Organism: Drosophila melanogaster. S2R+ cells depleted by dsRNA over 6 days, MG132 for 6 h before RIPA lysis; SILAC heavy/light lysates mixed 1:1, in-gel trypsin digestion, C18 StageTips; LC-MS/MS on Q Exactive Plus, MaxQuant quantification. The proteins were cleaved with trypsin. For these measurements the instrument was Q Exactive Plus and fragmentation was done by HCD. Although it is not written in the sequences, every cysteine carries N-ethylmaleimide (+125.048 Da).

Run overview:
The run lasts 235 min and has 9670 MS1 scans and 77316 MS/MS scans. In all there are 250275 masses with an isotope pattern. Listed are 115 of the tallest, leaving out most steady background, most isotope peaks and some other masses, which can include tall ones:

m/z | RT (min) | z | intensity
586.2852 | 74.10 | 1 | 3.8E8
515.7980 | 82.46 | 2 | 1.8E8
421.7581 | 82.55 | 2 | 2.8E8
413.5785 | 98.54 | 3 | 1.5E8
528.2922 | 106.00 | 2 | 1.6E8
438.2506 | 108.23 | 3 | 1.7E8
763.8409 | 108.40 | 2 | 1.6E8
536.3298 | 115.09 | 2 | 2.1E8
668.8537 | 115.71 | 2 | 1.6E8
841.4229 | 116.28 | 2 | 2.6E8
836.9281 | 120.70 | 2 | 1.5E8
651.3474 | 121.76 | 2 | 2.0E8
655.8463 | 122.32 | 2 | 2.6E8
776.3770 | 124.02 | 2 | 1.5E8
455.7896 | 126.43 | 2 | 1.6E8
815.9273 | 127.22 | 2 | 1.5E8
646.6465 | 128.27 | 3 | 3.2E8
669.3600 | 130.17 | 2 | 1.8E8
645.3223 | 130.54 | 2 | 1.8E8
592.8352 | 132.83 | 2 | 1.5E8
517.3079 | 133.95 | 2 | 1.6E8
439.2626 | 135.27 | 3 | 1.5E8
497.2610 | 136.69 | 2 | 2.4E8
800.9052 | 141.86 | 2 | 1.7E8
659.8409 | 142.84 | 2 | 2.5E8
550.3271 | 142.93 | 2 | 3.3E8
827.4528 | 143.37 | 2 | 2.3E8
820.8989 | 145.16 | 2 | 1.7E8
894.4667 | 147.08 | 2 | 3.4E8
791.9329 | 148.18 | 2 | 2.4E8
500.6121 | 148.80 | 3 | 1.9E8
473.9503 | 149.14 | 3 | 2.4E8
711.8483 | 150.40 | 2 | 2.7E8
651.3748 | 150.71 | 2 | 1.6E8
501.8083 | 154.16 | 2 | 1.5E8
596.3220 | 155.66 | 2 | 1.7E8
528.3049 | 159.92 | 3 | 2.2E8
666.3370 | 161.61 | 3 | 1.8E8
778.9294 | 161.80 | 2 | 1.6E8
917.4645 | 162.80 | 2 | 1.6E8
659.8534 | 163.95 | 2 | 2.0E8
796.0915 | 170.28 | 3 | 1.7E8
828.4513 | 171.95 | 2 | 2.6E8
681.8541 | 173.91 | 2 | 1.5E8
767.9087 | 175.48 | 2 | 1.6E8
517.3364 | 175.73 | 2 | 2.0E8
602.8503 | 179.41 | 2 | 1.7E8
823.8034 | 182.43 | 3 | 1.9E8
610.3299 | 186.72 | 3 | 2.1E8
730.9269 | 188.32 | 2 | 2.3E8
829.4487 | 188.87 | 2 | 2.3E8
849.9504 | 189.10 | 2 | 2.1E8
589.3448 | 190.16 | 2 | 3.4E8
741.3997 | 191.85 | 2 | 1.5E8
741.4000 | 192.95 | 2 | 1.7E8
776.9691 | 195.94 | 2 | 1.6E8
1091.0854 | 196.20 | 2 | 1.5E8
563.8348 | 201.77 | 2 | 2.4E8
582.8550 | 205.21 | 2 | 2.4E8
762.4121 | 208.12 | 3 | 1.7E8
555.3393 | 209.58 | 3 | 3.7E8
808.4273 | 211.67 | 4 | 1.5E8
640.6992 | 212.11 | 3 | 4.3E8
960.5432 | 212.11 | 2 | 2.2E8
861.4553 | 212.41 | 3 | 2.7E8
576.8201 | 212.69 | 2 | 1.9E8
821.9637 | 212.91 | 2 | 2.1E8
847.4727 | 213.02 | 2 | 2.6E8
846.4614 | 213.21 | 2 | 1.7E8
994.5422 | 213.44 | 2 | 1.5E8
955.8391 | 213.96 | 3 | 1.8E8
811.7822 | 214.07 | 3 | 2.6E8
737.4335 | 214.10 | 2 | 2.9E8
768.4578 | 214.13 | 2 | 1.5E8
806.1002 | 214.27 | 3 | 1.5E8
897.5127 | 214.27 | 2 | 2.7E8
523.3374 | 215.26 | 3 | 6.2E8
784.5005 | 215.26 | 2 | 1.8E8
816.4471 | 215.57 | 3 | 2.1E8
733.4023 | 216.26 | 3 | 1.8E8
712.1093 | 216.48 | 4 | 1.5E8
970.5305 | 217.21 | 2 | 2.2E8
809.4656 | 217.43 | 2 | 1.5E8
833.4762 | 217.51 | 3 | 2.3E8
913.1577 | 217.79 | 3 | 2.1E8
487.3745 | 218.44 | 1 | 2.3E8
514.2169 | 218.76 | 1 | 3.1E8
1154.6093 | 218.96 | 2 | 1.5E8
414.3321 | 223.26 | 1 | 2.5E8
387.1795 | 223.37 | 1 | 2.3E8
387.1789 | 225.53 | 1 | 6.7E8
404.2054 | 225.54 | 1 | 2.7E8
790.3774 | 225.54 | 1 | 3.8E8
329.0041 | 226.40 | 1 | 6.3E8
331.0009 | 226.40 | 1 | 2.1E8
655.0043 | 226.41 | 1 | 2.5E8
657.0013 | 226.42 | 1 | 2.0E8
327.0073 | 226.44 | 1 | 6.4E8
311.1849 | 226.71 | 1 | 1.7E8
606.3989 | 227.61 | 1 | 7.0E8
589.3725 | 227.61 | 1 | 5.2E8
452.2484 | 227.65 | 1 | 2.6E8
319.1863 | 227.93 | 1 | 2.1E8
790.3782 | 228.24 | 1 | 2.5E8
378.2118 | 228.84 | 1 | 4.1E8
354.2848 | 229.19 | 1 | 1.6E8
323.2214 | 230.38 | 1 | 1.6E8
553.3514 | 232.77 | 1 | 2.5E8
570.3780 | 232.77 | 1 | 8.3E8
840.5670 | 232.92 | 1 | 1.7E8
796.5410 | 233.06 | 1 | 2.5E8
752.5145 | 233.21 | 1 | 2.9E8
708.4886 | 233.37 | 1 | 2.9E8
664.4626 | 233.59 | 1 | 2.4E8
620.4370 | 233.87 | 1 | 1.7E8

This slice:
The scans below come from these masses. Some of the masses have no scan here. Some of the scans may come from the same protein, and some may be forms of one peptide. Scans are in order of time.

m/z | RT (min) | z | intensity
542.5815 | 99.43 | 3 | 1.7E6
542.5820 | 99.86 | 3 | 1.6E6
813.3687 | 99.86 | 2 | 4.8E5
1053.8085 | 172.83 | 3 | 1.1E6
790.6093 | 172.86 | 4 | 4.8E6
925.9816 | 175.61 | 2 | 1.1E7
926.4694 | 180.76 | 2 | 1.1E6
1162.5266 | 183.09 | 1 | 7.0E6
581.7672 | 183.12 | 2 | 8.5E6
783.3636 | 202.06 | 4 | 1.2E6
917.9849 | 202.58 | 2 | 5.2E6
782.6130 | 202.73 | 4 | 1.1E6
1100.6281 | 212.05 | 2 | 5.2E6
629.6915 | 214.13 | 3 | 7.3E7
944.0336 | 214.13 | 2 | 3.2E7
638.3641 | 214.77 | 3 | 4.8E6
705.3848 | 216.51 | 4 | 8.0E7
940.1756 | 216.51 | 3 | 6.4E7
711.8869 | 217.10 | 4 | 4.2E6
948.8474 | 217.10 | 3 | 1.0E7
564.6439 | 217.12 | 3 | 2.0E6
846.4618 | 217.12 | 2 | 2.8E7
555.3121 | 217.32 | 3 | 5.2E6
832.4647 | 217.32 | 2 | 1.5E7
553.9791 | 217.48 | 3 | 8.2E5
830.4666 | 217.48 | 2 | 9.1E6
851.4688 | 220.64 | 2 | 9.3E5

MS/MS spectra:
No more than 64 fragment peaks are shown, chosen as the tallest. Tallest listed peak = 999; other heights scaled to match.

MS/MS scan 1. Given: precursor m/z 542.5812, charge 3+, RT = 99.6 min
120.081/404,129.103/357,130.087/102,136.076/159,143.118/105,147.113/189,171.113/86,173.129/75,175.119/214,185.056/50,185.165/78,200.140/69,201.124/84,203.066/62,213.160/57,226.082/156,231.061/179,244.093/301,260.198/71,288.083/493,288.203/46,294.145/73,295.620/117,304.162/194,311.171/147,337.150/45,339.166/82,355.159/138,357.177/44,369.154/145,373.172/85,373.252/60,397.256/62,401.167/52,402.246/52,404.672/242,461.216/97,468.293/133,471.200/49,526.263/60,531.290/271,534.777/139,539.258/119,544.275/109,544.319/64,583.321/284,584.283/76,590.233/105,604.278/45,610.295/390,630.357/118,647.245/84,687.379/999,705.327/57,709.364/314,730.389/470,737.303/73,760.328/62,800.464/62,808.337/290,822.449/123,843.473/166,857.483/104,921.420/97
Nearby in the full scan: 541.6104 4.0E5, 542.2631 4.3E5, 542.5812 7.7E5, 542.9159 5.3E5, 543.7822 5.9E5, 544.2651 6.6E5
Interpretation: KPASFM(+15.99)TSICDER
P(correct): 90%
Peaks accounted for: 120.081: imm F; 175.119: y1; 304.162: y2; 531.290: b5; 604.278: b10 2+; 647.245: y4; 760.328: y5

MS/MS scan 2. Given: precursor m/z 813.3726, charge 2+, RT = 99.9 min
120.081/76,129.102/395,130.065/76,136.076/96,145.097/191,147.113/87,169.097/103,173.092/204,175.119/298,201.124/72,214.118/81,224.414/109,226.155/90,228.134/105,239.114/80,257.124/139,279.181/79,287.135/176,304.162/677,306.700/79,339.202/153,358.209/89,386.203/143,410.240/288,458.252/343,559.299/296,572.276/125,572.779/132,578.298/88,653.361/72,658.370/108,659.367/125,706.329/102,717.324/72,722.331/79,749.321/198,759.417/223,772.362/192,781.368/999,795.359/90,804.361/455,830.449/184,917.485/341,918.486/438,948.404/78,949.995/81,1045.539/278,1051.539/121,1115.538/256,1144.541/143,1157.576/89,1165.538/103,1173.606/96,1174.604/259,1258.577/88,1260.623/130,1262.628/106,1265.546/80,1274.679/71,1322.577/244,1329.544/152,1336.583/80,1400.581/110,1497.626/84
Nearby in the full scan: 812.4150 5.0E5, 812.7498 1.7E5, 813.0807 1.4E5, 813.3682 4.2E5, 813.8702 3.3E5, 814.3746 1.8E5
Interpretation: KPASFM(+15.99)TSICDER
P(correct): 90%
Peaks accounted for: 120.081: imm F; 175.119: y1; 226.155: b2; 279.181: b3-H2O; 287.135: y2-NH3; 304.162: y2; 717.324: y12-CH4SO 2+; 749.321: y12 2+; 781.368: parent-CH4SO 2+; 804.361: parent-H2O 2+; 948.404: y7; 1258.577: b11-CH4SO; 1265.546: y10-CH4SO; 1322.577: b11; 1329.544: y10; 1336.583: y11-CH4SO; 1400.581: y11; 1497.626: y12

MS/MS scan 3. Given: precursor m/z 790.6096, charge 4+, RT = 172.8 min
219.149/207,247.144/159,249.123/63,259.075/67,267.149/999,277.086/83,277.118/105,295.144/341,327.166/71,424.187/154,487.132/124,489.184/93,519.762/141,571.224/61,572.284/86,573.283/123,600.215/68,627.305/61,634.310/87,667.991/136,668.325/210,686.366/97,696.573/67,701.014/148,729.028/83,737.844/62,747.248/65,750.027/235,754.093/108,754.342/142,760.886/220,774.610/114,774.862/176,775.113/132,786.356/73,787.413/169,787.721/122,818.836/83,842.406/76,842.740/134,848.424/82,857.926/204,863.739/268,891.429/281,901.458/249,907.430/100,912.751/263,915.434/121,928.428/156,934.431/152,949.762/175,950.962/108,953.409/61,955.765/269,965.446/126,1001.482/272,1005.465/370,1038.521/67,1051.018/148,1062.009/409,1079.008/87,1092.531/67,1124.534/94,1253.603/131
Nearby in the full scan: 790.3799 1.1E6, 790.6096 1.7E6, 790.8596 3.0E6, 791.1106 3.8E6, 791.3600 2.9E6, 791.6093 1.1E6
Interpretation: FFEM(+15.99)CLM(+15.99)VTADHGPAVSGAHNTIVCAR
P(correct): 99%
Peaks accounted for: 249.123: int FE-CO; 259.075: int EM(+15.99)-H2O; 267.149: a2; 277.086: int EM(+15.99); 277.118: int FE; 295.144: b2; 424.187: b3; 489.184: int M(+15.99)CL; 519.762: y8 2+; 571.224: b4; 572.284: y16 3+; 573.283: y4; 627.305: y11 2+; 634.310: y18 3+; 667.991: y19 3+; 668.325: y12-NH3 2+; 686.366: y5; 701.014: y20 3+; 750.027: y21 3+; 760.886: y14 2+; 774.610: parent-CH4SO 4+; 774.862: parent-CH4SO 4+ isotope; 775.113: parent-CH4SO 4+ 2nd isotope; 786.356: parent-NH3 4+; 787.413: y6; 787.721: y22 3+; 857.926: y16 2+; 863.739: y23 3+; 901.458: y7; 912.751: y24 3+; 915.434: y17 2+; 950.962: y18 2+; 955.765: y25 3+; 1001.482: y19 2+; 1038.521: y8; 1051.018: y20 2+; 1092.531: y9-NH3; 1124.534: y21 2+; 1253.603: y11

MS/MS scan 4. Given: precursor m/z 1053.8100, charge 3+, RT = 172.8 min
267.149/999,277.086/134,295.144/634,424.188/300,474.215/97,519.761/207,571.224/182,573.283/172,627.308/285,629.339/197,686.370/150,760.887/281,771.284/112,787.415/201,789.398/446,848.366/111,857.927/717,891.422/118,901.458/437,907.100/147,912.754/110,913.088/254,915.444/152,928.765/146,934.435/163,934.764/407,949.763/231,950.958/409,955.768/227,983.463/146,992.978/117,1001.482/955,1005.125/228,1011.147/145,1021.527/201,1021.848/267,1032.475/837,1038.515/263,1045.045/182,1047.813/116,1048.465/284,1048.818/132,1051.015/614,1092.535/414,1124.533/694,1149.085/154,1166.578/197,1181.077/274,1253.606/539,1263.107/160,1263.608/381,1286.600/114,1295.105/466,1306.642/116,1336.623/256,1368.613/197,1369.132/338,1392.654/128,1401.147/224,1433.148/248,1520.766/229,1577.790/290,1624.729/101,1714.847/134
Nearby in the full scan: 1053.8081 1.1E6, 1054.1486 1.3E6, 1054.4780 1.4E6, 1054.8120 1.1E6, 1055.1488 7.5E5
The same neutral mass as scan 3, in a different charge state and at about the same time. Recurring here: that scan's y16 2+, y17 2+, y18 2+, y19 2+, y20 2+, y21 2+, y24 3+ and y25 3+.
Interpretation: FFEM(+15.99)CLM(+15.99)VTADHGPAVSGAHNTIVCAR
P(correct): 99%
Peaks accounted for: 267.149: a2; 277.086: int EM(+15.99); 295.144: b2; 424.188: b3; 474.215: y3; 519.761: y8 2+; 571.224: b4; 573.283: y4; 627.308: y11 2+; 686.370: y5; 760.887: y14 2+; 787.415: y6; 789.398: y15 2+; 848.366: b6-CH4SO; 857.927: y16 2+; 901.458: y7; 912.754: y24 3+; 913.088: y24 3+ isotope; 915.444: y17 2+; 950.958: y18 2+; 955.768: y25 3+; 992.978: y19-NH3 2+; 1001.482: y19 2+; 1032.475: parent-CH4SO 3+; 1038.515: y8; 1047.813: parent-H2O 3+; 1051.015: y20 2+; 1092.535: y9-NH3; 1124.533: y21 2+; 1149.085: y22-CH4SO 2+; 1166.578: y10; 1181.077: y22 2+; 1253.606: y11; 1263.107: y23-CH4SO 2+; 1263.608: y23-CH4SO 2+ isotope; 1286.600: y23-NH3 2+; 1295.105: y23 2+; 1336.623: y24-CH4SO 2+; 1368.613: y24 2+; 1401.147: y25-CH4SO 2+; 1433.148: y25 2+; 1520.766: y14; 1577.790: y15; 1714.847: y16

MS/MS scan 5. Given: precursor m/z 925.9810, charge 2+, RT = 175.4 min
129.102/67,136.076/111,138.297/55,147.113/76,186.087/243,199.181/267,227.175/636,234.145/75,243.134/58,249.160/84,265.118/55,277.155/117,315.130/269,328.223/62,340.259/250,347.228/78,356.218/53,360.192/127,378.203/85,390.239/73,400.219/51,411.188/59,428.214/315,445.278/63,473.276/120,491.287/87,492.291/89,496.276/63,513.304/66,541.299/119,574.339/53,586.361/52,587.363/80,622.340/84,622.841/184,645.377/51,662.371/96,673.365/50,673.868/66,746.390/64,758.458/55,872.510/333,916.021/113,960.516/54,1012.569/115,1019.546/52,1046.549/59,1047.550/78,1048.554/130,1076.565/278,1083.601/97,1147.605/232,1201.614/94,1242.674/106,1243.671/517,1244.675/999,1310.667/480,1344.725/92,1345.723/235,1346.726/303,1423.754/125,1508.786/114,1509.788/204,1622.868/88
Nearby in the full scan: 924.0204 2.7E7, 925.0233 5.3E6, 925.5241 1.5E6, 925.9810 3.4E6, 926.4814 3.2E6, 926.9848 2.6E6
Interpretation: GQELIYAGM(+15.99)PISEVLSK
P(correct): 99%
Peaks accounted for: 129.102: y1-H2O; 136.076: imm Y; 147.113: y1; 186.087: b2; 234.145: y2; 315.130: b3; 347.228: y3; 356.218: int ELI; 390.239: int LIY; 400.219: a4; 411.188: b4-NH3; 428.214: b4; 513.304: a5; 541.299: b5; 662.371: y6; 872.510: y8; 1012.569: y10-CH4SO; 1019.546: y9; 1076.565: y10; 1083.601: y11-CH4SO; 1147.605: y11; 1310.667: y12; 1423.754: y13

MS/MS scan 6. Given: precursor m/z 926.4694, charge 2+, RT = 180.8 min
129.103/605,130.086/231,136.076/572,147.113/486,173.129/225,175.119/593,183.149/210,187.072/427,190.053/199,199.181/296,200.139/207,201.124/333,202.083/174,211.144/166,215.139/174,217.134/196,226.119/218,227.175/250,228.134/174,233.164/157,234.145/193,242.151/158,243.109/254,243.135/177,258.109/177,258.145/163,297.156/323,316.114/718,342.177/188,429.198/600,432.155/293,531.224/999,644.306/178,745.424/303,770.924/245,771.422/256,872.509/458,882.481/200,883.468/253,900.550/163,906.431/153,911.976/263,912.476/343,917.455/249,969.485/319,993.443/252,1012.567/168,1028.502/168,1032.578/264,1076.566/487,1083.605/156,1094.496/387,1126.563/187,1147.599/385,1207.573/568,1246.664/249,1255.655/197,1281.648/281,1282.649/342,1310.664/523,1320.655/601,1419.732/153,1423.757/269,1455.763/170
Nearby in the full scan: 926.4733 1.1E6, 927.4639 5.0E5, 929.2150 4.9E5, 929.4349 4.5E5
Compared with scan 5, this peptide measures about 0.98 Da heavier. Shared peaks include that scan's y1, y2, y8, y10, y11, y12 and y13. Moved by the same mass: scan 5's b3 to 316.114, b4 to 429.198.
Interpretation: GQ(+0.98)ELIYAGM(+15.99)PISEVLSK
P(correct): 98%
Peaks accounted for: 129.103: y1-H2O; 130.086: y1-NH3; 136.076: imm Y; 147.113: y1; 187.072: b2; 234.145: y2; 316.114: b3; 429.198: b4; 872.509: y8; 1012.567: y10-CH4SO; 1076.566: y10; 1083.605: y11-CH4SO; 1147.599: y11; 1246.664: y12-CH4SO; 1310.664: y12; 1423.757: y13

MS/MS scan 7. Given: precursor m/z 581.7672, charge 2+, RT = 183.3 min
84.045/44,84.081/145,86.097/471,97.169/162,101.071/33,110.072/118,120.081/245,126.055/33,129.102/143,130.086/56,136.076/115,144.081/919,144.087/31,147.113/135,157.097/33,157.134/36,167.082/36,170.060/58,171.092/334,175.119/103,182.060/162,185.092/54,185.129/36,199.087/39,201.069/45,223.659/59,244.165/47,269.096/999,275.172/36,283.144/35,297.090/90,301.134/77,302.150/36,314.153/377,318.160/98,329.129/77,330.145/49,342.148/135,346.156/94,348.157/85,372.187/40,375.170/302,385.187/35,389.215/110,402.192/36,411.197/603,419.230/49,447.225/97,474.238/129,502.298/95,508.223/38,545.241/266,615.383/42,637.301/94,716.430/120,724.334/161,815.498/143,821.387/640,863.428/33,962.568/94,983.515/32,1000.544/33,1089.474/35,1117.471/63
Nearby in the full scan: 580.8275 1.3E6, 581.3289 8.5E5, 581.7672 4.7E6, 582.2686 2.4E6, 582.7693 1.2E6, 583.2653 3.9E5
Interpretation: CLPSYVCK
P(correct): 99%
Peaks accounted for: 84.081: imm K-NH3; 86.097: imm L/I; 129.102: y1-H2O; 130.086: y1-NH3; 136.076: imm Y; 147.113: y1; 201.069: a1; 314.153: a2; 330.145: int PSY-H2O; 342.148: b2; 348.157: int PSY; 375.170: y2; 402.192: y6-H2O 2+; 411.197: y6 2+; 447.225: int PSYV; 474.238: y3; 508.223: b4-H2O; 637.301: y4; 724.334: y5; 821.387: y6

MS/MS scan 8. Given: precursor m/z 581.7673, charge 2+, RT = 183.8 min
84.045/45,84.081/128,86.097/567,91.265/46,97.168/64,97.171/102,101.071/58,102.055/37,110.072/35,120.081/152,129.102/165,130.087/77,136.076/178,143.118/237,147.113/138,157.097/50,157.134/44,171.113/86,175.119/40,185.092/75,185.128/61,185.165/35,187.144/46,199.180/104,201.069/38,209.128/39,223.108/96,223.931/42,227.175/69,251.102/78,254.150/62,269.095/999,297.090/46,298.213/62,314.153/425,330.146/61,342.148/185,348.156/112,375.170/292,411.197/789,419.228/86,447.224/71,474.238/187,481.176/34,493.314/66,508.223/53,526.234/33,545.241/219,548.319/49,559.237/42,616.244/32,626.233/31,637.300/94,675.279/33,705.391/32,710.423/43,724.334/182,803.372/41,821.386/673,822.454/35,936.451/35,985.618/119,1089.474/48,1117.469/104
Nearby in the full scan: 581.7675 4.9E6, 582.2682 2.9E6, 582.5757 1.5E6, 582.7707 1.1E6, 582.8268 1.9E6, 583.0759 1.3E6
Same precursor as scan 7 and at about the same time. Recurring here: scan 7's b2, y1, y2, y3, y4, y5, y6 and y6 2+.
Interpretation: CLPSYVCK
P(correct): 99%
Peaks accounted for: 84.081: imm K-NH3; 86.097: imm L/I; 129.102: y1-H2O; 130.087: y1-NH3; 136.076: imm Y; 147.113: y1; 157.097: int PS-CO; 185.092: int PS; 201.069: a1; 223.108: int SY-CO; 251.102: int SY; 314.153: a2; 330.146: int PSY-H2O; 342.148: b2; 348.156: int PSY; 375.170: y2; 411.197: y6 2+; 447.224: int PSYV; 474.238: y3; 508.223: b4-H2O; 526.234: b4; 637.300: y4; 675.279: int PSYVC; 724.334: y5; 803.372: y6-H2O; 821.386: y6

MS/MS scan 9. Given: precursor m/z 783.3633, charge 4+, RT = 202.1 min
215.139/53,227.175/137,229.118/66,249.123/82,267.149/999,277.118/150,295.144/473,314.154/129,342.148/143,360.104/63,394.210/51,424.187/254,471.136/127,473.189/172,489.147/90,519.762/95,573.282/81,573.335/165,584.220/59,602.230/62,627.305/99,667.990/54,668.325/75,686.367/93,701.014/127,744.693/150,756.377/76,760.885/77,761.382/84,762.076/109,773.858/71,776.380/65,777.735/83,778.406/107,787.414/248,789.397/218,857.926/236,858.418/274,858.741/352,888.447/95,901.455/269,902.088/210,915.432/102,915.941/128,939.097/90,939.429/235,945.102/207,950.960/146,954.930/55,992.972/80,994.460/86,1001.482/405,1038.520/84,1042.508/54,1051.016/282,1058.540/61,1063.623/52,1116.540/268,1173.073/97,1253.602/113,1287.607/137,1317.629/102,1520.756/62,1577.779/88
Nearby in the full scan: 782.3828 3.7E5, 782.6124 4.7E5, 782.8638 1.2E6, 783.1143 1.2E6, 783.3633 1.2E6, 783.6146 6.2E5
Interpretation: FFEMCLMVTADHGPAVSGAHNTIVCAR as its M+3 isotope
P(correct): 99%
Peaks accounted for: 215.139: int TI; 249.123: int FE-CO; 267.149: a2; 277.118: int FE; 295.144: b2; 314.154: int CL-CO; 342.148: int CL; 360.104: int MC; 394.210: y6 2+; 424.187: b3; 471.136: int EMC-H2O; 473.189: int MCL; 489.147: int EMC; 519.762: y8 2+; 573.282: y4; 602.230: int EMCL; 627.305: y11 2+; 667.990: y19 3+; 668.325: y12-NH3 2+; 686.367: y5; 701.014: y20 3+; 744.693: y21 3+; 760.885: y14 2+; 761.382: y14 2+ isotope; 787.414: y6; 789.397: y15 2+; 857.926: y16 2+; 901.455: y7; 902.088: y24 3+; 915.432: y17 2+; 915.941: y17 2+ isotope; 945.102: y25 3+; 950.960: y18 2+; 992.972: y19-NH3 2+; 1001.482: y19 2+; 1038.520: y8; 1042.508: y20-NH3 2+; 1051.016: y20 2+; 1116.540: y21 2+; 1173.073: y22 2+; 1253.602: y11; 1520.756: y14; 1577.779: y15

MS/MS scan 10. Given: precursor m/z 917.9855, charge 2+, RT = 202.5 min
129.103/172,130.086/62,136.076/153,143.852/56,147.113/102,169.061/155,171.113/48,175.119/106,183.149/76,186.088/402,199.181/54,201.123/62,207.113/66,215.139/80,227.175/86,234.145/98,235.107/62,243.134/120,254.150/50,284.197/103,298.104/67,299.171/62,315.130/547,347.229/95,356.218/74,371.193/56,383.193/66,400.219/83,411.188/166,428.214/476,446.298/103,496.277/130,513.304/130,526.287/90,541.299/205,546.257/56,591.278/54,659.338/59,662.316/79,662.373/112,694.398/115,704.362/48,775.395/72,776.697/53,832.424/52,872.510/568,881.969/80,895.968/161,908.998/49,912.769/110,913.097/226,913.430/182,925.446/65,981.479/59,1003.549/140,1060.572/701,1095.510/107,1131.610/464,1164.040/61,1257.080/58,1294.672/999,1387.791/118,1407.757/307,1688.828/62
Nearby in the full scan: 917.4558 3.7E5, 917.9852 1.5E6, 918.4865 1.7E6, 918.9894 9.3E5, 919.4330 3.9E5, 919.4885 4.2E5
Relative to scan 5, this peptide measures about 15.99 Da lighter. Recurring here: scan 5's b3, b4, b5, y1, y2, y3, y6 and y8. Shifted by that mass: that scan's y9 to 1003.549, y10 to 1060.572, y11 to 1131.610, y12 to 1294.672, y13 to 1407.757.
Interpretation: GQELIYAGMPISEVLSK
P(correct): 99%
Peaks accounted for: 129.103: y1-H2O; 130.086: y1-NH3; 136.076: imm Y; 147.113: y1; 169.061: b2-NH3; 186.088: b2; 199.181: int LI-CO; 201.123: int IS; 207.113: int YA-CO; 215.139: int EL-CO; 227.175: int LI; 234.145: y2; 235.107: int YA; 243.134: int EL; 298.104: b3-NH3; 315.130: b3; 347.229: y3; 356.218: int ELI; 371.193: int QEL; 400.219: a4; 411.188: b4-NH3; 428.214: b4; 446.298: y4; 513.304: a5; 526.287: int PISEV; 541.299: b5; 662.373: y6; 704.362: b6; 775.395: b7; 832.424: b8; 872.510: y8; 1003.549: y9; 1060.572: y10; 1131.610: y11; 1294.672: y12; 1407.757: y13

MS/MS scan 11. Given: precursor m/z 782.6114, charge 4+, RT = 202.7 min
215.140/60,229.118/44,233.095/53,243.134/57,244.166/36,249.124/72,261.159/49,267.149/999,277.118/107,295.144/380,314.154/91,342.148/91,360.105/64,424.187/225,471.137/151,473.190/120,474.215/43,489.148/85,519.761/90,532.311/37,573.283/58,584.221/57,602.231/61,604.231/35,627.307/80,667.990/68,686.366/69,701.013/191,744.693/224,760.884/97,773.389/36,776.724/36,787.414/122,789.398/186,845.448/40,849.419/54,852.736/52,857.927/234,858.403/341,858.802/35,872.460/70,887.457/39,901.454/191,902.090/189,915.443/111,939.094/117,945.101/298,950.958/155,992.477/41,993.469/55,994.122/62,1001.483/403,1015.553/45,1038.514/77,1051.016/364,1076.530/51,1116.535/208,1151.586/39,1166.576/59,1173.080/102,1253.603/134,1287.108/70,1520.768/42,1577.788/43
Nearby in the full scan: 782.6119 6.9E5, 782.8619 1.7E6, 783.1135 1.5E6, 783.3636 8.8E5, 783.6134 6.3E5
Relative to scan 4, the neutral mass is about 31.99 Da lighter. The peaks in common include that scan's y14 2+, y15, y15 2+, y16 2+, y17 2+, y18 2+, y19 2+ and y20 2+. Moved by the same mass, divided by the ion's charge: that scan's y24 3+ to 902.090, y25 3+ to 945.101.
Interpretation: FFEMCLMVTADHGPAVSGAHNTIVCAR
P(correct): 99%
Peaks accounted for: 215.140: int TI; 249.124: int FE-CO; 267.149: a2; 277.118: int FE; 295.144: b2; 314.154: int CL-CO; 342.148: int CL; 360.105: int MC; 424.187: b3; 471.137: int EMC-H2O; 473.190: int MCL; 474.215: y3; 489.148: int EMC; 519.761: y8 2+; 573.283: y4; 602.231: int EMCL; 604.231: int MCLM; 627.307: y11 2+; 667.990: y19 3+; 686.366: y5; 701.013: y20 3+; 744.693: y21 3+; 760.884: y14 2+; 787.414: y6; 789.398: y15 2+; 849.419: y16-NH3 2+; 857.927: y16 2+; 858.403: y23 3+; 901.454: y7; 902.090: y24 3+; 915.443: y17 2+; 945.101: y25 3+; 950.958: y18 2+; 992.477: y19-H2O 2+; 994.122: y26 3+; 1001.483: y19 2+; 1038.514: y8; 1051.016: y20 2+; 1116.535: y21 2+; 1166.576: y10; 1173.080: y22 2+; 1253.603: y11; 1287.108: y23 2+; 1520.768: y14; 1577.788: y15

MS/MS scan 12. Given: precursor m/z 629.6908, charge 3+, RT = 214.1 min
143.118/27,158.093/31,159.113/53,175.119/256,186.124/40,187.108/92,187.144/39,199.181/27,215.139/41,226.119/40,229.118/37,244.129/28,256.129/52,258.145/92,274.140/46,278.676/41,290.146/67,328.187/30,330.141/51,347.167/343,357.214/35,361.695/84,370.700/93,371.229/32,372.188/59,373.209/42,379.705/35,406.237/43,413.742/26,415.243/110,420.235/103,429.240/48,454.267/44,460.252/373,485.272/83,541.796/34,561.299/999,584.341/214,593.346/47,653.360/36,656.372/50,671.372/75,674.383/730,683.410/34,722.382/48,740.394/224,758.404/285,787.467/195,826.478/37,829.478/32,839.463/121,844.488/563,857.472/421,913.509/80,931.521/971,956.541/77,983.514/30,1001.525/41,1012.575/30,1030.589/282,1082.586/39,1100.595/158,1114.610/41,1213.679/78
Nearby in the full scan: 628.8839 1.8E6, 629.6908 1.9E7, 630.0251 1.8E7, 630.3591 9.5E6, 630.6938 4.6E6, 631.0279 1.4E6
Interpretation: AGKDLVSSVVSGLLTIGDR
P(correct): 99%
Peaks accounted for: 158.093: y1-NH3; 159.113: int VS-CO; 175.119: y1; 186.124: int GK; 187.108: int VS; 187.144: int LT-CO; 215.139: int LT; 229.118: int DL; 244.129: int KD; 256.129: int VSS-H2O; 258.145: int SGL; 274.140: int VSS; 290.146: y2; 328.187: int DLV; 330.141: y3-NH3; 347.167: y3; 357.214: int KDL; 370.700: b8-H2O 2+; 371.229: int SGLL; 372.188: b4; 373.209: int VSSV; 379.705: b8 2+; 413.742: y8-H2O 2+; 420.235: b9-H2O 2+; 429.240: b9 2+; 460.252: y4; 485.272: b5; 541.796: b12-H2O 2+; 561.299: y5; 584.341: b6; 653.360: b7-H2O; 656.372: y6-H2O; 671.372: b7; 674.383: y6; 740.394: b8-H2O; 758.404: b8; 787.467: y7; 826.478: y8-H2O; 829.478: a9; 839.463: b9-H2O; 844.488: y8; 857.472: b9; 913.509: y9-H2O; 931.521: y9; 956.541: b10; 1012.575: y10-H2O; 1030.589: y10; 1082.586: b12-H2O; 1100.595: b12; 1213.679: b13

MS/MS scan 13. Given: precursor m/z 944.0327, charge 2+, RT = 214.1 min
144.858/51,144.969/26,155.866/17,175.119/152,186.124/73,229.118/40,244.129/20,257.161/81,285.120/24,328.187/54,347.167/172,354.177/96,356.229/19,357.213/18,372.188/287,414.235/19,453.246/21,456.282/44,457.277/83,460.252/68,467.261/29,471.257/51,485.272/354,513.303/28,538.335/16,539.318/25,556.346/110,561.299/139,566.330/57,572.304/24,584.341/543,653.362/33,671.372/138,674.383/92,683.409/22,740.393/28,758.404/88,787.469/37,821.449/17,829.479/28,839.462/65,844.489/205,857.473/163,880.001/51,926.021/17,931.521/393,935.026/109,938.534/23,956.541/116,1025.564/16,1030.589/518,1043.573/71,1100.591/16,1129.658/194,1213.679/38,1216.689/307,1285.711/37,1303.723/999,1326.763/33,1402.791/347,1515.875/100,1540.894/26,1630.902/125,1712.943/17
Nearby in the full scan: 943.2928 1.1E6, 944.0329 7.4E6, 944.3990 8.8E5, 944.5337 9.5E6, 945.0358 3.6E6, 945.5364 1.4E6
Same neutral mass as scan 12, in a different charge state and at about the same time. Shared peaks include that scan's y3, y4, y5, y6, y7, y8, y9 and y10.
Interpretation: AGKDLVSSVVSGLLTIGDR
P(correct): 99%
Peaks accounted for: 175.119: y1; 186.124: int GK; 229.118: int DL; 244.129: int KD; 257.161: b3; 328.187: int DLV; 347.167: y3; 354.177: b4-H2O; 357.213: int KDL; 372.188: b4; 414.235: int GKDL; 456.282: int KDLV; 457.277: a5; 460.252: y4; 467.261: b5-H2O; 485.272: b5; 556.346: a6; 561.299: y5; 566.330: b6-H2O; 584.341: b6; 653.362: b7-H2O; 671.372: b7; 674.383: y6; 740.393: b8-H2O; 758.404: b8; 787.469: y7; 829.479: a9; 839.462: b9-H2O; 844.489: y8; 857.473: b9; 880.001: y17 2+; 931.521: y9; 935.026: parent-H2O 2+; 938.534: b10-H2O; 956.541: b10; 1025.564: b11-H2O; 1030.589: y10; 1043.573: b11; 1100.591: b12; 1129.658: y11; 1213.679: b13; 1216.689: y12; 1285.711: y13-H2O; 1303.723: y13; 1326.763: b14; 1402.791: y14; 1515.875: y15; 1540.894: b16; 1630.902: y16; 1712.943: b18

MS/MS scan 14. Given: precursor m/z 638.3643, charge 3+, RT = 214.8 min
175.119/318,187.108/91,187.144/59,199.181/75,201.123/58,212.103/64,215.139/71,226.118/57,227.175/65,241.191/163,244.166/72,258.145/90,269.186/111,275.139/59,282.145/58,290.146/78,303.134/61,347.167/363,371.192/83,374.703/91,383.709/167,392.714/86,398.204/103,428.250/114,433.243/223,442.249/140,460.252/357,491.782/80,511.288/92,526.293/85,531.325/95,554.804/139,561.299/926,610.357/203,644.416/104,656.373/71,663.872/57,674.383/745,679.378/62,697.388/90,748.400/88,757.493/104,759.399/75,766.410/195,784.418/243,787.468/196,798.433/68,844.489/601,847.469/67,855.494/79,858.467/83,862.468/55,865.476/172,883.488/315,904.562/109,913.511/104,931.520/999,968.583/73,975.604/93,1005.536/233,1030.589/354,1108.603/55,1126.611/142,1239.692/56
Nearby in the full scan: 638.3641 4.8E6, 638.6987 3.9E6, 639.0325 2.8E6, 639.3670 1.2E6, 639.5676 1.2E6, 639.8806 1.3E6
Against scan 13, this peptide measures about 26.02 Da heavier. Recurring here: scan 13's y3, y4, y5, y6, y7, y8, y9 and y10. Shifted by that mass: scan 13's b4 to 398.204, b5 to 511.288, b6 to 610.357, b7 to 697.388, b8 to 784.418.
Interpretation: (+26.02)-AGKDLVSSVVSGLLTIGDR
P(correct): 65%
Peaks accounted for: 175.119: y1; 187.108: int VS; 187.144: int LT-CO; 199.181: int LL-CO; 215.139: int LT; 227.175: int LL; 258.145: int SGL; 290.146: y2; 347.167: y3; 383.709: b8-H2O 2+; 392.714: b8 2+; 398.204: b4; 433.243: b9-H2O 2+; 442.249: b9 2+; 460.252: y4; 491.782: b10 2+; 511.288: b5; 526.293: b11-H2O 2+; 554.804: b12-H2O 2+; 561.299: y5; 610.357: b6; 656.373: y6-H2O; 674.383: y6; 679.378: b7-H2O; 697.388: b7; 766.410: b8-H2O; 784.418: b8; 787.468: y7; 844.489: y8; 855.494: a9; 865.476: b9-H2O; 883.488: b9; 913.511: y9-H2O; 931.520: y9; 1030.589: y10; 1108.603: b12-H2O; 1126.611: b12; 1239.692: b13

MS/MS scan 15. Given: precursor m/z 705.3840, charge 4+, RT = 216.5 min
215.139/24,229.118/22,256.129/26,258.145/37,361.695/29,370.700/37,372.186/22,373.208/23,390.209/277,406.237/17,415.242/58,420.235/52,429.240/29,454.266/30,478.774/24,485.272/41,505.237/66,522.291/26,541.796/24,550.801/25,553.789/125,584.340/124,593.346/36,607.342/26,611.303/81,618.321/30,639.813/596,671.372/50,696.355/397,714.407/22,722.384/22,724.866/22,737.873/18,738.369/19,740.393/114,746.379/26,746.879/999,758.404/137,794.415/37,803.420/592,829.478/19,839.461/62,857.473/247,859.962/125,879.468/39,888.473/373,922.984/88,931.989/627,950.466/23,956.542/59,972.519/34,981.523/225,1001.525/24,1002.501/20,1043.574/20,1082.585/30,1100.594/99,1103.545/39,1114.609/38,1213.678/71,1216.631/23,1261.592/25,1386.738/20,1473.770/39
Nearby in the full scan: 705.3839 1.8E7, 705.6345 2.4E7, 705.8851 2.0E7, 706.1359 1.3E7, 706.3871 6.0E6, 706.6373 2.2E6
Against scan 13, the neutral mass is about 931.46 Da heavier. The peaks in common include scan 13's b6, b7, b8, b9, b10, b11, b12 and b13.
Interpretation: AGKDLVSSVVSGLLTIGDRFGGALDGSAR
P(correct): 99%
Peaks accounted for: 215.139: int LT; 229.118: int DL; 258.145: int SGL; 370.700: b8-H2O 2+; 372.186: b4; 373.208: int VSSV; 390.209: y4; 420.235: b9-H2O 2+; 429.240: b9 2+; 478.774: b10 2+; 485.272: b5; 505.237: y5; 522.291: b11 2+; 541.796: b12-H2O 2+; 550.801: b12 2+; 553.789: y11 2+; 584.340: b6; 607.342: b13 2+; 611.303: y12 2+; 618.321: y6; 639.813: y13 2+; 671.372: b7; 696.355: y14 2+; 714.407: b15 2+; 737.873: y15-H2O 2+; 738.369: y15-NH3 2+; 740.393: b8-H2O; 746.379: y8; 746.879: y15 2+; 758.404: b8; 794.415: y16-H2O 2+; 803.420: y16 2+; 829.478: a9; 839.461: b9-H2O; 857.473: b9; 859.962: y17 2+; 879.468: y18-H2O 2+; 888.473: y18 2+; 922.984: y19-H2O 2+; 931.989: y19 2+; 950.466: y10; 956.542: b10; 972.519: y20-H2O 2+; 981.523: y20 2+; 1043.574: b11; 1082.585: b12-H2O; 1100.594: b12; 1213.678: b13; 1261.592: y13-NH3

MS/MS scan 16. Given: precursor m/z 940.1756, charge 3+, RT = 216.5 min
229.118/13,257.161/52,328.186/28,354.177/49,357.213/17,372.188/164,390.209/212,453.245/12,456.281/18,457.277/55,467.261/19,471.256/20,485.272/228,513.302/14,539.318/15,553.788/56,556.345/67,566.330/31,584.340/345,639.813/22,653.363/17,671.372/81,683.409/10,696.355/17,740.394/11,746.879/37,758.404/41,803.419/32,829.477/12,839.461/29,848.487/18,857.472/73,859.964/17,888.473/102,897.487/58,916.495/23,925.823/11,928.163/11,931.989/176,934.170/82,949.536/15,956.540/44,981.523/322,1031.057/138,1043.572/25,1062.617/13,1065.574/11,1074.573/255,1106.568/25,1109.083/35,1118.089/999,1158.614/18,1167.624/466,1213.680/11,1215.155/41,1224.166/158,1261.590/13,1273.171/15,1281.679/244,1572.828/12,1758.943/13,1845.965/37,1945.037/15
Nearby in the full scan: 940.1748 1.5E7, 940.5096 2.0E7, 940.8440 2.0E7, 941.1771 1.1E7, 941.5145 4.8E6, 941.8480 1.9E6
Same neutral mass as scan 15, at another charge and at about the same time. The peaks in common include that scan's y13 2+, y14 2+, y15 2+, y16 2+, y17 2+, y18 2+, y19 2+ and y20 2+.
Interpretation: AGKDLVSSVVSGLLTIGDRFGGALDGSAR
P(correct): 99%
Peaks accounted for: 229.118: int DL; 257.161: b3; 328.186: int DLV; 354.177: b4-H2O; 357.213: int KDL; 372.188: b4; 390.209: y4; 456.281: int KDLV; 457.277: a5; 467.261: b5-H2O; 485.272: b5; 553.788: y11 2+; 556.345: a6; 566.330: b6-H2O; 584.340: b6; 639.813: y13 2+; 653.363: b7-H2O; 671.372: b7; 696.355: y14 2+; 740.394: b8-H2O; 746.879: y15 2+; 758.404: b8; 803.419: y16 2+; 829.477: a9; 839.461: b9-H2O; 857.472: b9; 859.964: y17 2+; 888.473: y18 2+; 897.487: y27 3+; 916.495: y28 3+; 931.989: y19 2+; 934.170: parent-H2O 3+; 956.540: b10; 981.523: y20 2+; 1031.057: y21 2+; 1043.572: b11; 1065.574: b22 2+; 1074.573: y22 2+; 1106.568: y11; 1109.083: y23-H2O 2+; 1118.089: y23 2+; 1158.614: y24-H2O 2+; 1167.624: y24 2+; 1213.680: b13; 1215.155: b25 2+; 1224.166: y25 2+; 1261.590: y13-NH3; 1273.171: y26-NH3 2+; 1281.679: y26 2+

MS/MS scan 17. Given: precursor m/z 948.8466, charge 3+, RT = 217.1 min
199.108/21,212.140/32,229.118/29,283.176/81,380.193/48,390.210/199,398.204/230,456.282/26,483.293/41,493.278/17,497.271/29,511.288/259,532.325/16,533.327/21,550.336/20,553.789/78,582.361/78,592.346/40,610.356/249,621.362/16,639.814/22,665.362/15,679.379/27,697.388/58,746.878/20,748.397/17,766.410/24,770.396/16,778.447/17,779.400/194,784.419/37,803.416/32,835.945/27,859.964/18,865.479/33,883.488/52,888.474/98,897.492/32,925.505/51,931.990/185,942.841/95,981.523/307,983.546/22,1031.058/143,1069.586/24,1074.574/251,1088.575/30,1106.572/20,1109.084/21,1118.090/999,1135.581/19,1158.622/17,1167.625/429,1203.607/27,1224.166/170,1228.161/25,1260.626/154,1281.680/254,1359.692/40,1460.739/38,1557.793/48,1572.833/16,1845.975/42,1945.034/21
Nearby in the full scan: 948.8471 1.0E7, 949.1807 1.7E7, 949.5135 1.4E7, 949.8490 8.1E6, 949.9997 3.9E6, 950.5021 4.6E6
Relative to scan 15, the neutral mass is about 26.01 Da heavier. Shared peaks include that scan's y4, y11 2+, y13 2+, y15 2+, y17 2+, y18 2+, y19 2+ and y20 2+. Moved by the same mass: that scan's b4 to 398.204, b5 to 511.288, b6 to 610.356, b7 to 697.388, b8 to 784.419.
Interpretation: (+26.02)-AGKDLVSSVVSGLLTIGDRFGGALDGSAR
P(correct): 90%
Peaks accounted for: 229.118: int DL; 283.176: b3; 380.193: b4-H2O; 390.210: y4; 398.204: b4; 456.282: int KDLV; 483.293: a5; 493.278: b5-H2O; 511.288: b5; 553.789: y11 2+; 582.361: a6; 592.346: b6-H2O; 610.356: b6; 639.814: y13 2+; 679.379: b7-H2O; 697.388: b7; 746.878: y15 2+; 766.410: b8-H2O; 784.419: b8; 859.964: y17 2+; 865.479: b9-H2O; 883.488: b9; 888.474: y18 2+; 897.492: y27 3+; 931.990: y19 2+; 942.841: parent-H2O 3+; 981.523: y20 2+; 1031.058: y21 2+; 1069.586: b11; 1074.574: y22 2+; 1106.572: y11; 1109.084: y23-H2O 2+; 1118.090: y23 2+; 1158.622: y24-H2O 2+; 1167.625: y24 2+; 1224.166: y25 2+; 1228.161: b25 2+; 1281.680: y26 2+

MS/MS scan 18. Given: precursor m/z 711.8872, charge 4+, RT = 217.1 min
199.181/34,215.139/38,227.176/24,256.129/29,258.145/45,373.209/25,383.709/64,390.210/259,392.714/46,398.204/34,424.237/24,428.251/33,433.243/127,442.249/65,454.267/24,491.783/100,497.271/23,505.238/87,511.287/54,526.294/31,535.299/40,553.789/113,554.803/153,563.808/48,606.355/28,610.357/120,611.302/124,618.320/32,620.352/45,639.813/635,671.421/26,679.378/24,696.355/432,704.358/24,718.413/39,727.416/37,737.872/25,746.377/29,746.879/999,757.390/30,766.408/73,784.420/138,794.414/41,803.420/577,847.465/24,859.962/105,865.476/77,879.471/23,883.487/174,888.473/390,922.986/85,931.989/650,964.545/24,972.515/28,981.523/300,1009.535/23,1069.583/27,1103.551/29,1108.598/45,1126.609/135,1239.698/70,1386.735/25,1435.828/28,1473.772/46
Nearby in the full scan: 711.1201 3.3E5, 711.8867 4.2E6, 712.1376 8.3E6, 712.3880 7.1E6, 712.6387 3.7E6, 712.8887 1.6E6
The same neutral mass as scan 17, at another charge and at about the same time. Recurring here: scan 17's y4, y11 2+, y13 2+, y15 2+, y17 2+, y18 2+, y19 2+ and y20 2+.
Interpretation: (+26.02)-AGKDLVSSVVSGLLTIGDRFGGALDGSAR
P(correct): 85%
Peaks accounted for: 199.181: int LL-CO; 215.139: int LT; 227.176: int LL; 258.145: int SGL; 373.209: int VSSV; 383.709: b8-H2O 2+; 390.210: y4; 392.714: b8 2+; 398.204: b4; 433.243: b9-H2O 2+; 442.249: b9 2+; 491.783: b10 2+; 505.238: y5; 511.287: b5; 526.294: b11-H2O 2+; 535.299: b11 2+; 553.789: y11 2+; 554.803: b12-H2O 2+; 563.808: b12 2+; 610.357: b6; 611.302: y12 2+; 618.320: y6; 620.352: b13 2+; 639.813: y13 2+; 679.378: b7-H2O; 696.355: y14 2+; 718.413: b15-H2O 2+; 727.416: b15 2+; 737.872: y15-H2O 2+; 746.377: y8; 746.879: y15 2+; 766.408: b8-H2O; 784.420: b8; 794.414: y16-H2O 2+; 803.420: y16 2+; 859.962: y17 2+; 865.476: b9-H2O; 879.471: y18-H2O 2+; 883.487: b9; 888.473: y18 2+; 922.986: y19-H2O 2+; 931.989: y19 2+; 964.545: b10-H2O; 972.515: y20-H2O 2+; 981.523: y20 2+; 1069.583: b11; 1108.598: b12-H2O; 1126.609: b12; 1239.698: b13; 1435.828: b15-H2O

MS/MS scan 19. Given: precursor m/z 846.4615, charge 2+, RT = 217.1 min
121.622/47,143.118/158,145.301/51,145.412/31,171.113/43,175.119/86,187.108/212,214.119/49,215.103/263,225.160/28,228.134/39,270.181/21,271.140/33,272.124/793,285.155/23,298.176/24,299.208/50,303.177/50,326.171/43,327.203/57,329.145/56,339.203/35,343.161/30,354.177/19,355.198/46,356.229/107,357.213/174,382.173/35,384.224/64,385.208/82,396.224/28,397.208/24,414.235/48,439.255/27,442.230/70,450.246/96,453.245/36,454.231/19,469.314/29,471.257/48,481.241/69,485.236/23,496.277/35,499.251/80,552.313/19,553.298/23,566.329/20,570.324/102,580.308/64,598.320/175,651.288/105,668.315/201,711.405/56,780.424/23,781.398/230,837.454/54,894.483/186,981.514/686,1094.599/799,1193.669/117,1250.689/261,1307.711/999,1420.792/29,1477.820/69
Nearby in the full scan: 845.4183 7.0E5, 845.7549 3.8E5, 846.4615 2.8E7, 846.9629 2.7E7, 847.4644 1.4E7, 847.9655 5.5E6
Interpretation: DVGIGGVISLLW(+31.99)FQR
P(correct): 90%
Peaks accounted for: 143.118: int GI-CO; 171.113: int GI; 175.119: y1; 187.108: a2; 214.119: int GGV; 215.103: b2; 228.134: int GIG; 270.181: int VGI; 272.124: b3; 285.155: int GIGG; 303.177: y2; 327.203: int VGIG; 357.213: a4; 385.208: b4; 414.235: a5; 442.230: b5; 450.246: y3; 471.257: a6; 481.241: b6-H2O; 499.251: b6; 570.324: a7; 580.308: b7-H2O; 598.320: b7; 651.288: y4-NH3; 668.315: y4; 711.405: b8; 780.424: b9-H2O; 781.398: y5; 837.454: parent-H2O 2+; 894.483: y6; 981.514: y7; 1094.599: y8; 1193.669: y9; 1250.689: y10; 1307.711: y11; 1420.792: y12; 1477.820: y13

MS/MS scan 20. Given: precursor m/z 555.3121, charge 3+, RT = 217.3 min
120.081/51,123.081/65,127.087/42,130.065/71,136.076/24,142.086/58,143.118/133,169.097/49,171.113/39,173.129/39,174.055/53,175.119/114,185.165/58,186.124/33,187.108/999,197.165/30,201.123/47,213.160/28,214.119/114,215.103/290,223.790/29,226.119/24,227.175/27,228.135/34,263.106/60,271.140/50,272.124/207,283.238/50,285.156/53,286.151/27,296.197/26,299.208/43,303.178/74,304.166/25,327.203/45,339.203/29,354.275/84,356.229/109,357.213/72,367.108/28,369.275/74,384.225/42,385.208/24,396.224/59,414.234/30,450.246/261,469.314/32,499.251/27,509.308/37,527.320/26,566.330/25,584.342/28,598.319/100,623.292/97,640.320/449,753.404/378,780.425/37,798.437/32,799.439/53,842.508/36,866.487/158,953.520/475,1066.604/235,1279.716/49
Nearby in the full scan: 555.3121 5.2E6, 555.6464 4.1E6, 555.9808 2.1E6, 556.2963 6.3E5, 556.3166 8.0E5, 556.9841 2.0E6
Relative to scan 19, the neutral mass is about 27.99 Da lighter. Recurring here: that scan's b2, b3, b4, b6, b7, y1, y2 and y3. Moved by the same mass: that scan's y4 to 640.320, y5 to 753.404, y6 to 866.487, y7 to 953.520, y8 to 1066.604.
Interpretation: DVGIGGVISLLW(+3.99)FQR
P(correct): 90%
Peaks accounted for: 120.081: imm F; 143.118: int GI-CO; 171.113: int GI; 173.129: int IS-CO; 175.119: y1; 185.165: int VI-CO; 187.108: a2; 201.123: int IS; 213.160: int VI; 214.119: int GGV; 215.103: b2; 227.175: int LL; 228.135: int GIG; 272.124: b3; 285.156: int GIGG; 286.151: y2-NH3; 303.178: y2; 304.166: int LW(+3.99); 327.203: int VGIG; 357.213: a4; 385.208: b4; 450.246: y3; 499.251: b6; 598.319: b7; 623.292: y4-NH3; 640.320: y4; 753.404: y5; 780.425: b9-H2O; 798.437: b9; 866.487: y6; 953.520: y7; 1066.604: y8; 1279.716: y11

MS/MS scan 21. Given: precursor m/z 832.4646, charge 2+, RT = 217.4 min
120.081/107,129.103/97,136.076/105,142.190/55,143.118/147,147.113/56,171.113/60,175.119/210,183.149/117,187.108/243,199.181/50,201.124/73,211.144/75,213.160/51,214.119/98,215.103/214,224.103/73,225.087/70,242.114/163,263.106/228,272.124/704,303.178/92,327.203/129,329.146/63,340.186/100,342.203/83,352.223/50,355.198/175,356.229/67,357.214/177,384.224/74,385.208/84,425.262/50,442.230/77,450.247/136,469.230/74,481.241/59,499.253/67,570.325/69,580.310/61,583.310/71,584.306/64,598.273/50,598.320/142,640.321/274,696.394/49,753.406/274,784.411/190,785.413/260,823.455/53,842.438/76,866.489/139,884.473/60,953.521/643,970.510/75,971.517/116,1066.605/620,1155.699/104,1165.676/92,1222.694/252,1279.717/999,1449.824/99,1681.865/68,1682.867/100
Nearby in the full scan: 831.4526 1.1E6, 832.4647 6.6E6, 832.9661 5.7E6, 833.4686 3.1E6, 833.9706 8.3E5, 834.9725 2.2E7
The same neutral mass as scan 20, in a different charge state and at about the same time. The peaks in common include that scan's y2, y3, y4, y5, y6, y7, y8 and y11.
Interpretation: DVGIGGVISLLW(+3.99)FQR
P(correct): 90%
Peaks accounted for: 120.081: imm F; 143.118: int GI-CO; 171.113: int GI; 175.119: y1; 187.108: a2; 201.124: int IS; 213.160: int VI; 214.119: int GGV; 215.103: b2; 272.124: b3; 303.178: y2; 327.203: int VGIG; 357.214: a4; 385.208: b4; 442.230: b5; 450.247: y3; 481.241: b6-H2O; 499.253: b6; 570.325: a7; 580.310: b7-H2O; 598.320: b7; 640.321: y4; 753.406: y5; 823.455: parent-H2O 2+; 866.489: y6; 953.521: y7; 1066.605: y8; 1165.676: y9; 1222.694: y10; 1279.717: y11; 1449.824: y13

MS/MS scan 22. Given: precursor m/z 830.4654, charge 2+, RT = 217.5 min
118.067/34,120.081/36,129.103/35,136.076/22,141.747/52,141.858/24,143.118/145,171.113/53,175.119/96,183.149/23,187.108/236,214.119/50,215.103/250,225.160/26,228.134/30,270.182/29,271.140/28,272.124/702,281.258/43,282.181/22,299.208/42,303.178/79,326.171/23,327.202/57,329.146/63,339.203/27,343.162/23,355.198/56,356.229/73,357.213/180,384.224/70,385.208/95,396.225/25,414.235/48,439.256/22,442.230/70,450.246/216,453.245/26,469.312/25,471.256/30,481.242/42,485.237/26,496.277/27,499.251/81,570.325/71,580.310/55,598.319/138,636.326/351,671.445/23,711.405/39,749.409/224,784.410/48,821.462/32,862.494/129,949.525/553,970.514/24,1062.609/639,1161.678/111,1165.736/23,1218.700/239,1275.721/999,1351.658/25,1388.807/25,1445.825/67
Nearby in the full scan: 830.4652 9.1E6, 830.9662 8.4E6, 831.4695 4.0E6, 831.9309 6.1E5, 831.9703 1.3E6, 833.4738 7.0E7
Compared with scan 20, the neutral mass is about 4.00 Da lighter. Recurring here: that scan's b2, b3, b4, b6, b7, y1, y2 and y3. Moved by the same mass: scan 20's y4 to 636.326, y5 to 749.409, y6 to 862.494, y7 to 949.525, y8 to 1062.609.
Interpretation: DVGIGGVISLLWFQR
P(correct): 99%
Peaks accounted for: 120.081: imm F; 143.118: int GI-CO; 171.113: int GI; 175.119: y1; 187.108: a2; 214.119: int GGV; 215.103: b2; 228.134: int GIG; 270.182: int VGI; 272.124: b3; 303.178: y2; 327.202: int VGIG; 357.213: a4; 385.208: b4; 414.235: a5; 442.230: b5; 450.246: y3; 471.256: a6; 481.242: b6-H2O; 499.251: b6; 570.325: a7; 580.310: b7-H2O; 598.319: b7; 636.326: y4; 711.405: b8; 749.409: y5; 821.462: parent-H2O 2+; 862.494: y6; 949.525: y7; 1062.609: y8; 1161.678: y9; 1218.700: y10; 1275.721: y11; 1388.807: y12; 1445.825: y13

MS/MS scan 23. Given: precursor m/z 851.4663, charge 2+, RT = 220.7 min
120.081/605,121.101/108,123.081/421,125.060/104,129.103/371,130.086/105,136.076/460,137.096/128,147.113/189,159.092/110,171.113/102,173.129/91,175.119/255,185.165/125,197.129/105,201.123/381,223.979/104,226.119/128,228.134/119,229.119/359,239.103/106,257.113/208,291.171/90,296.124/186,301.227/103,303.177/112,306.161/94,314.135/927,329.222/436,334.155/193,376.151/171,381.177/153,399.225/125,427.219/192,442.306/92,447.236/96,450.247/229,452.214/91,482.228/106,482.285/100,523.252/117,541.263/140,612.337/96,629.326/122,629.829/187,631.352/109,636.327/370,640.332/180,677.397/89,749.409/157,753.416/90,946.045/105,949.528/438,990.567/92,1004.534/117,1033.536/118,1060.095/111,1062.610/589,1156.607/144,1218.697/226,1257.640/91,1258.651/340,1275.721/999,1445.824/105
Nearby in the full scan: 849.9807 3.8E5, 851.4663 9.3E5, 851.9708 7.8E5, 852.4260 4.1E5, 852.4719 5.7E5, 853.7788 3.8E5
Against scan 22, the neutral mass is about 42.00 Da heavier. Shared peaks include scan 22's y3, y4, y5, y7, y8, y10, y11 and y13. Shifted by that mass: scan 22's b3 to 314.135, b4 to 427.219, b6 to 541.263, b7 to 640.332, b8 to 753.416.
Interpretation: (+42.01)-DVGIGGVISLLWFQR
P(correct): 60%
Peaks accounted for: 120.081: imm F; 159.092: imm W; 171.113: int GI; 173.129: int IS-CO; 175.119: y1; 201.123: int IS; 228.134: int GIG; 229.119: a2; 239.103: b2-H2O; 257.113: b2; 296.124: b3-H2O; 303.177: y2; 306.161: int WF-CO; 314.135: b3; 334.155: int WF; 399.225: a4; 427.219: b4; 447.236: int LWF; 450.247: y3; 523.252: b6-H2O; 541.263: b6; 612.337: a7; 636.327: y4; 640.332: b7; 749.409: y5; 753.416: b8; 949.528: y7; 1062.610: y8; 1218.697: y10; 1275.721: y11; 1445.824: y13

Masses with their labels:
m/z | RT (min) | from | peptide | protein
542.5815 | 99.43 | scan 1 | KPASFM(+15.99)TSICDER | Acly
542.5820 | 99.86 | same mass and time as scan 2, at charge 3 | KPASFM(+15.99)TSICDER | Acly
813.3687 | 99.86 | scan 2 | KPASFM(+15.99)TSICDER | Acly
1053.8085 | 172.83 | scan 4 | FFEM(+15.99)CLM(+15.99)VTADHGPAVSGAHNTIVCAR | Acly
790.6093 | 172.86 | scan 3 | FFEM(+15.99)CLM(+15.99)VTADHGPAVSGAHNTIVCAR | Acly
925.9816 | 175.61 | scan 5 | GQELIYAGM(+15.99)PISEVLSK | Acly
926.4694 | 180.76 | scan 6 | GQ(+0.98)ELIYAGM(+15.99)PISEVLSK | Acly
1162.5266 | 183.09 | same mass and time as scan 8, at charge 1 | CLPSYVCK | Acly
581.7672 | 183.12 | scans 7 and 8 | CLPSYVCK | Acly
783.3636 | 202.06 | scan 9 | FFEMCLMVTADHGPAVSGAHNTIVCAR as its M+3 isotope | Acly
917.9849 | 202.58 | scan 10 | GQELIYAGMPISEVLSK | Acly
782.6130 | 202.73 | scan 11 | FFEMCLMVTADHGPAVSGAHNTIVCAR | Acly
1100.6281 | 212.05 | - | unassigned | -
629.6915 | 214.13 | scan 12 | AGKDLVSSVVSGLLTIGDR | Acly
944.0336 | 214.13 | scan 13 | AGKDLVSSVVSGLLTIGDR | Acly
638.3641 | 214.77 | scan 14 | (+26.02)-AGKDLVSSVVSGLLTIGDR (uncertain) | Acly, if the peptide is right
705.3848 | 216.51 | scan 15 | AGKDLVSSVVSGLLTIGDRFGGALDGSAR | Acly
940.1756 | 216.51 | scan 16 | AGKDLVSSVVSGLLTIGDRFGGALDGSAR | Acly
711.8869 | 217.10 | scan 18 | (+26.02)-AGKDLVSSVVSGLLTIGDRFGGALDGSAR | Acly
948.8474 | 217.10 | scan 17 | (+26.02)-AGKDLVSSVVSGLLTIGDRFGGALDGSAR | Acly
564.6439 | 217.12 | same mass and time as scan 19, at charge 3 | DVGIGGVISLLW(+31.99)FQR | Acly
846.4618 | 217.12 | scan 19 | DVGIGGVISLLW(+31.99)FQR | Acly
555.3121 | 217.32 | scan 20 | DVGIGGVISLLW(+3.99)FQR | Acly
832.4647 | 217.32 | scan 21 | DVGIGGVISLLW(+3.99)FQR | Acly
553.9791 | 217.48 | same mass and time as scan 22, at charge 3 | DVGIGGVISLLWFQR | Acly
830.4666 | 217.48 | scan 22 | DVGIGGVISLLWFQR | Acly
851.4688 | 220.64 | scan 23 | (+42.01)-DVGIGGVISLLWFQR (uncertain) | Acly, if the peptide is right

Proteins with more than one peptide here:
- Scans 1, 2, 3, 4, 5, 6, 7, 8, 9, 10, 11, 12, 13, 15, 16, 17, 18, 19, 20, 21 and 22: 7 peptides of ATP-citrate synthase (Acly, Q7KN85). These scans cover residues 848-956 of its 1112 residues. Scans 14 and 23 may belong here too.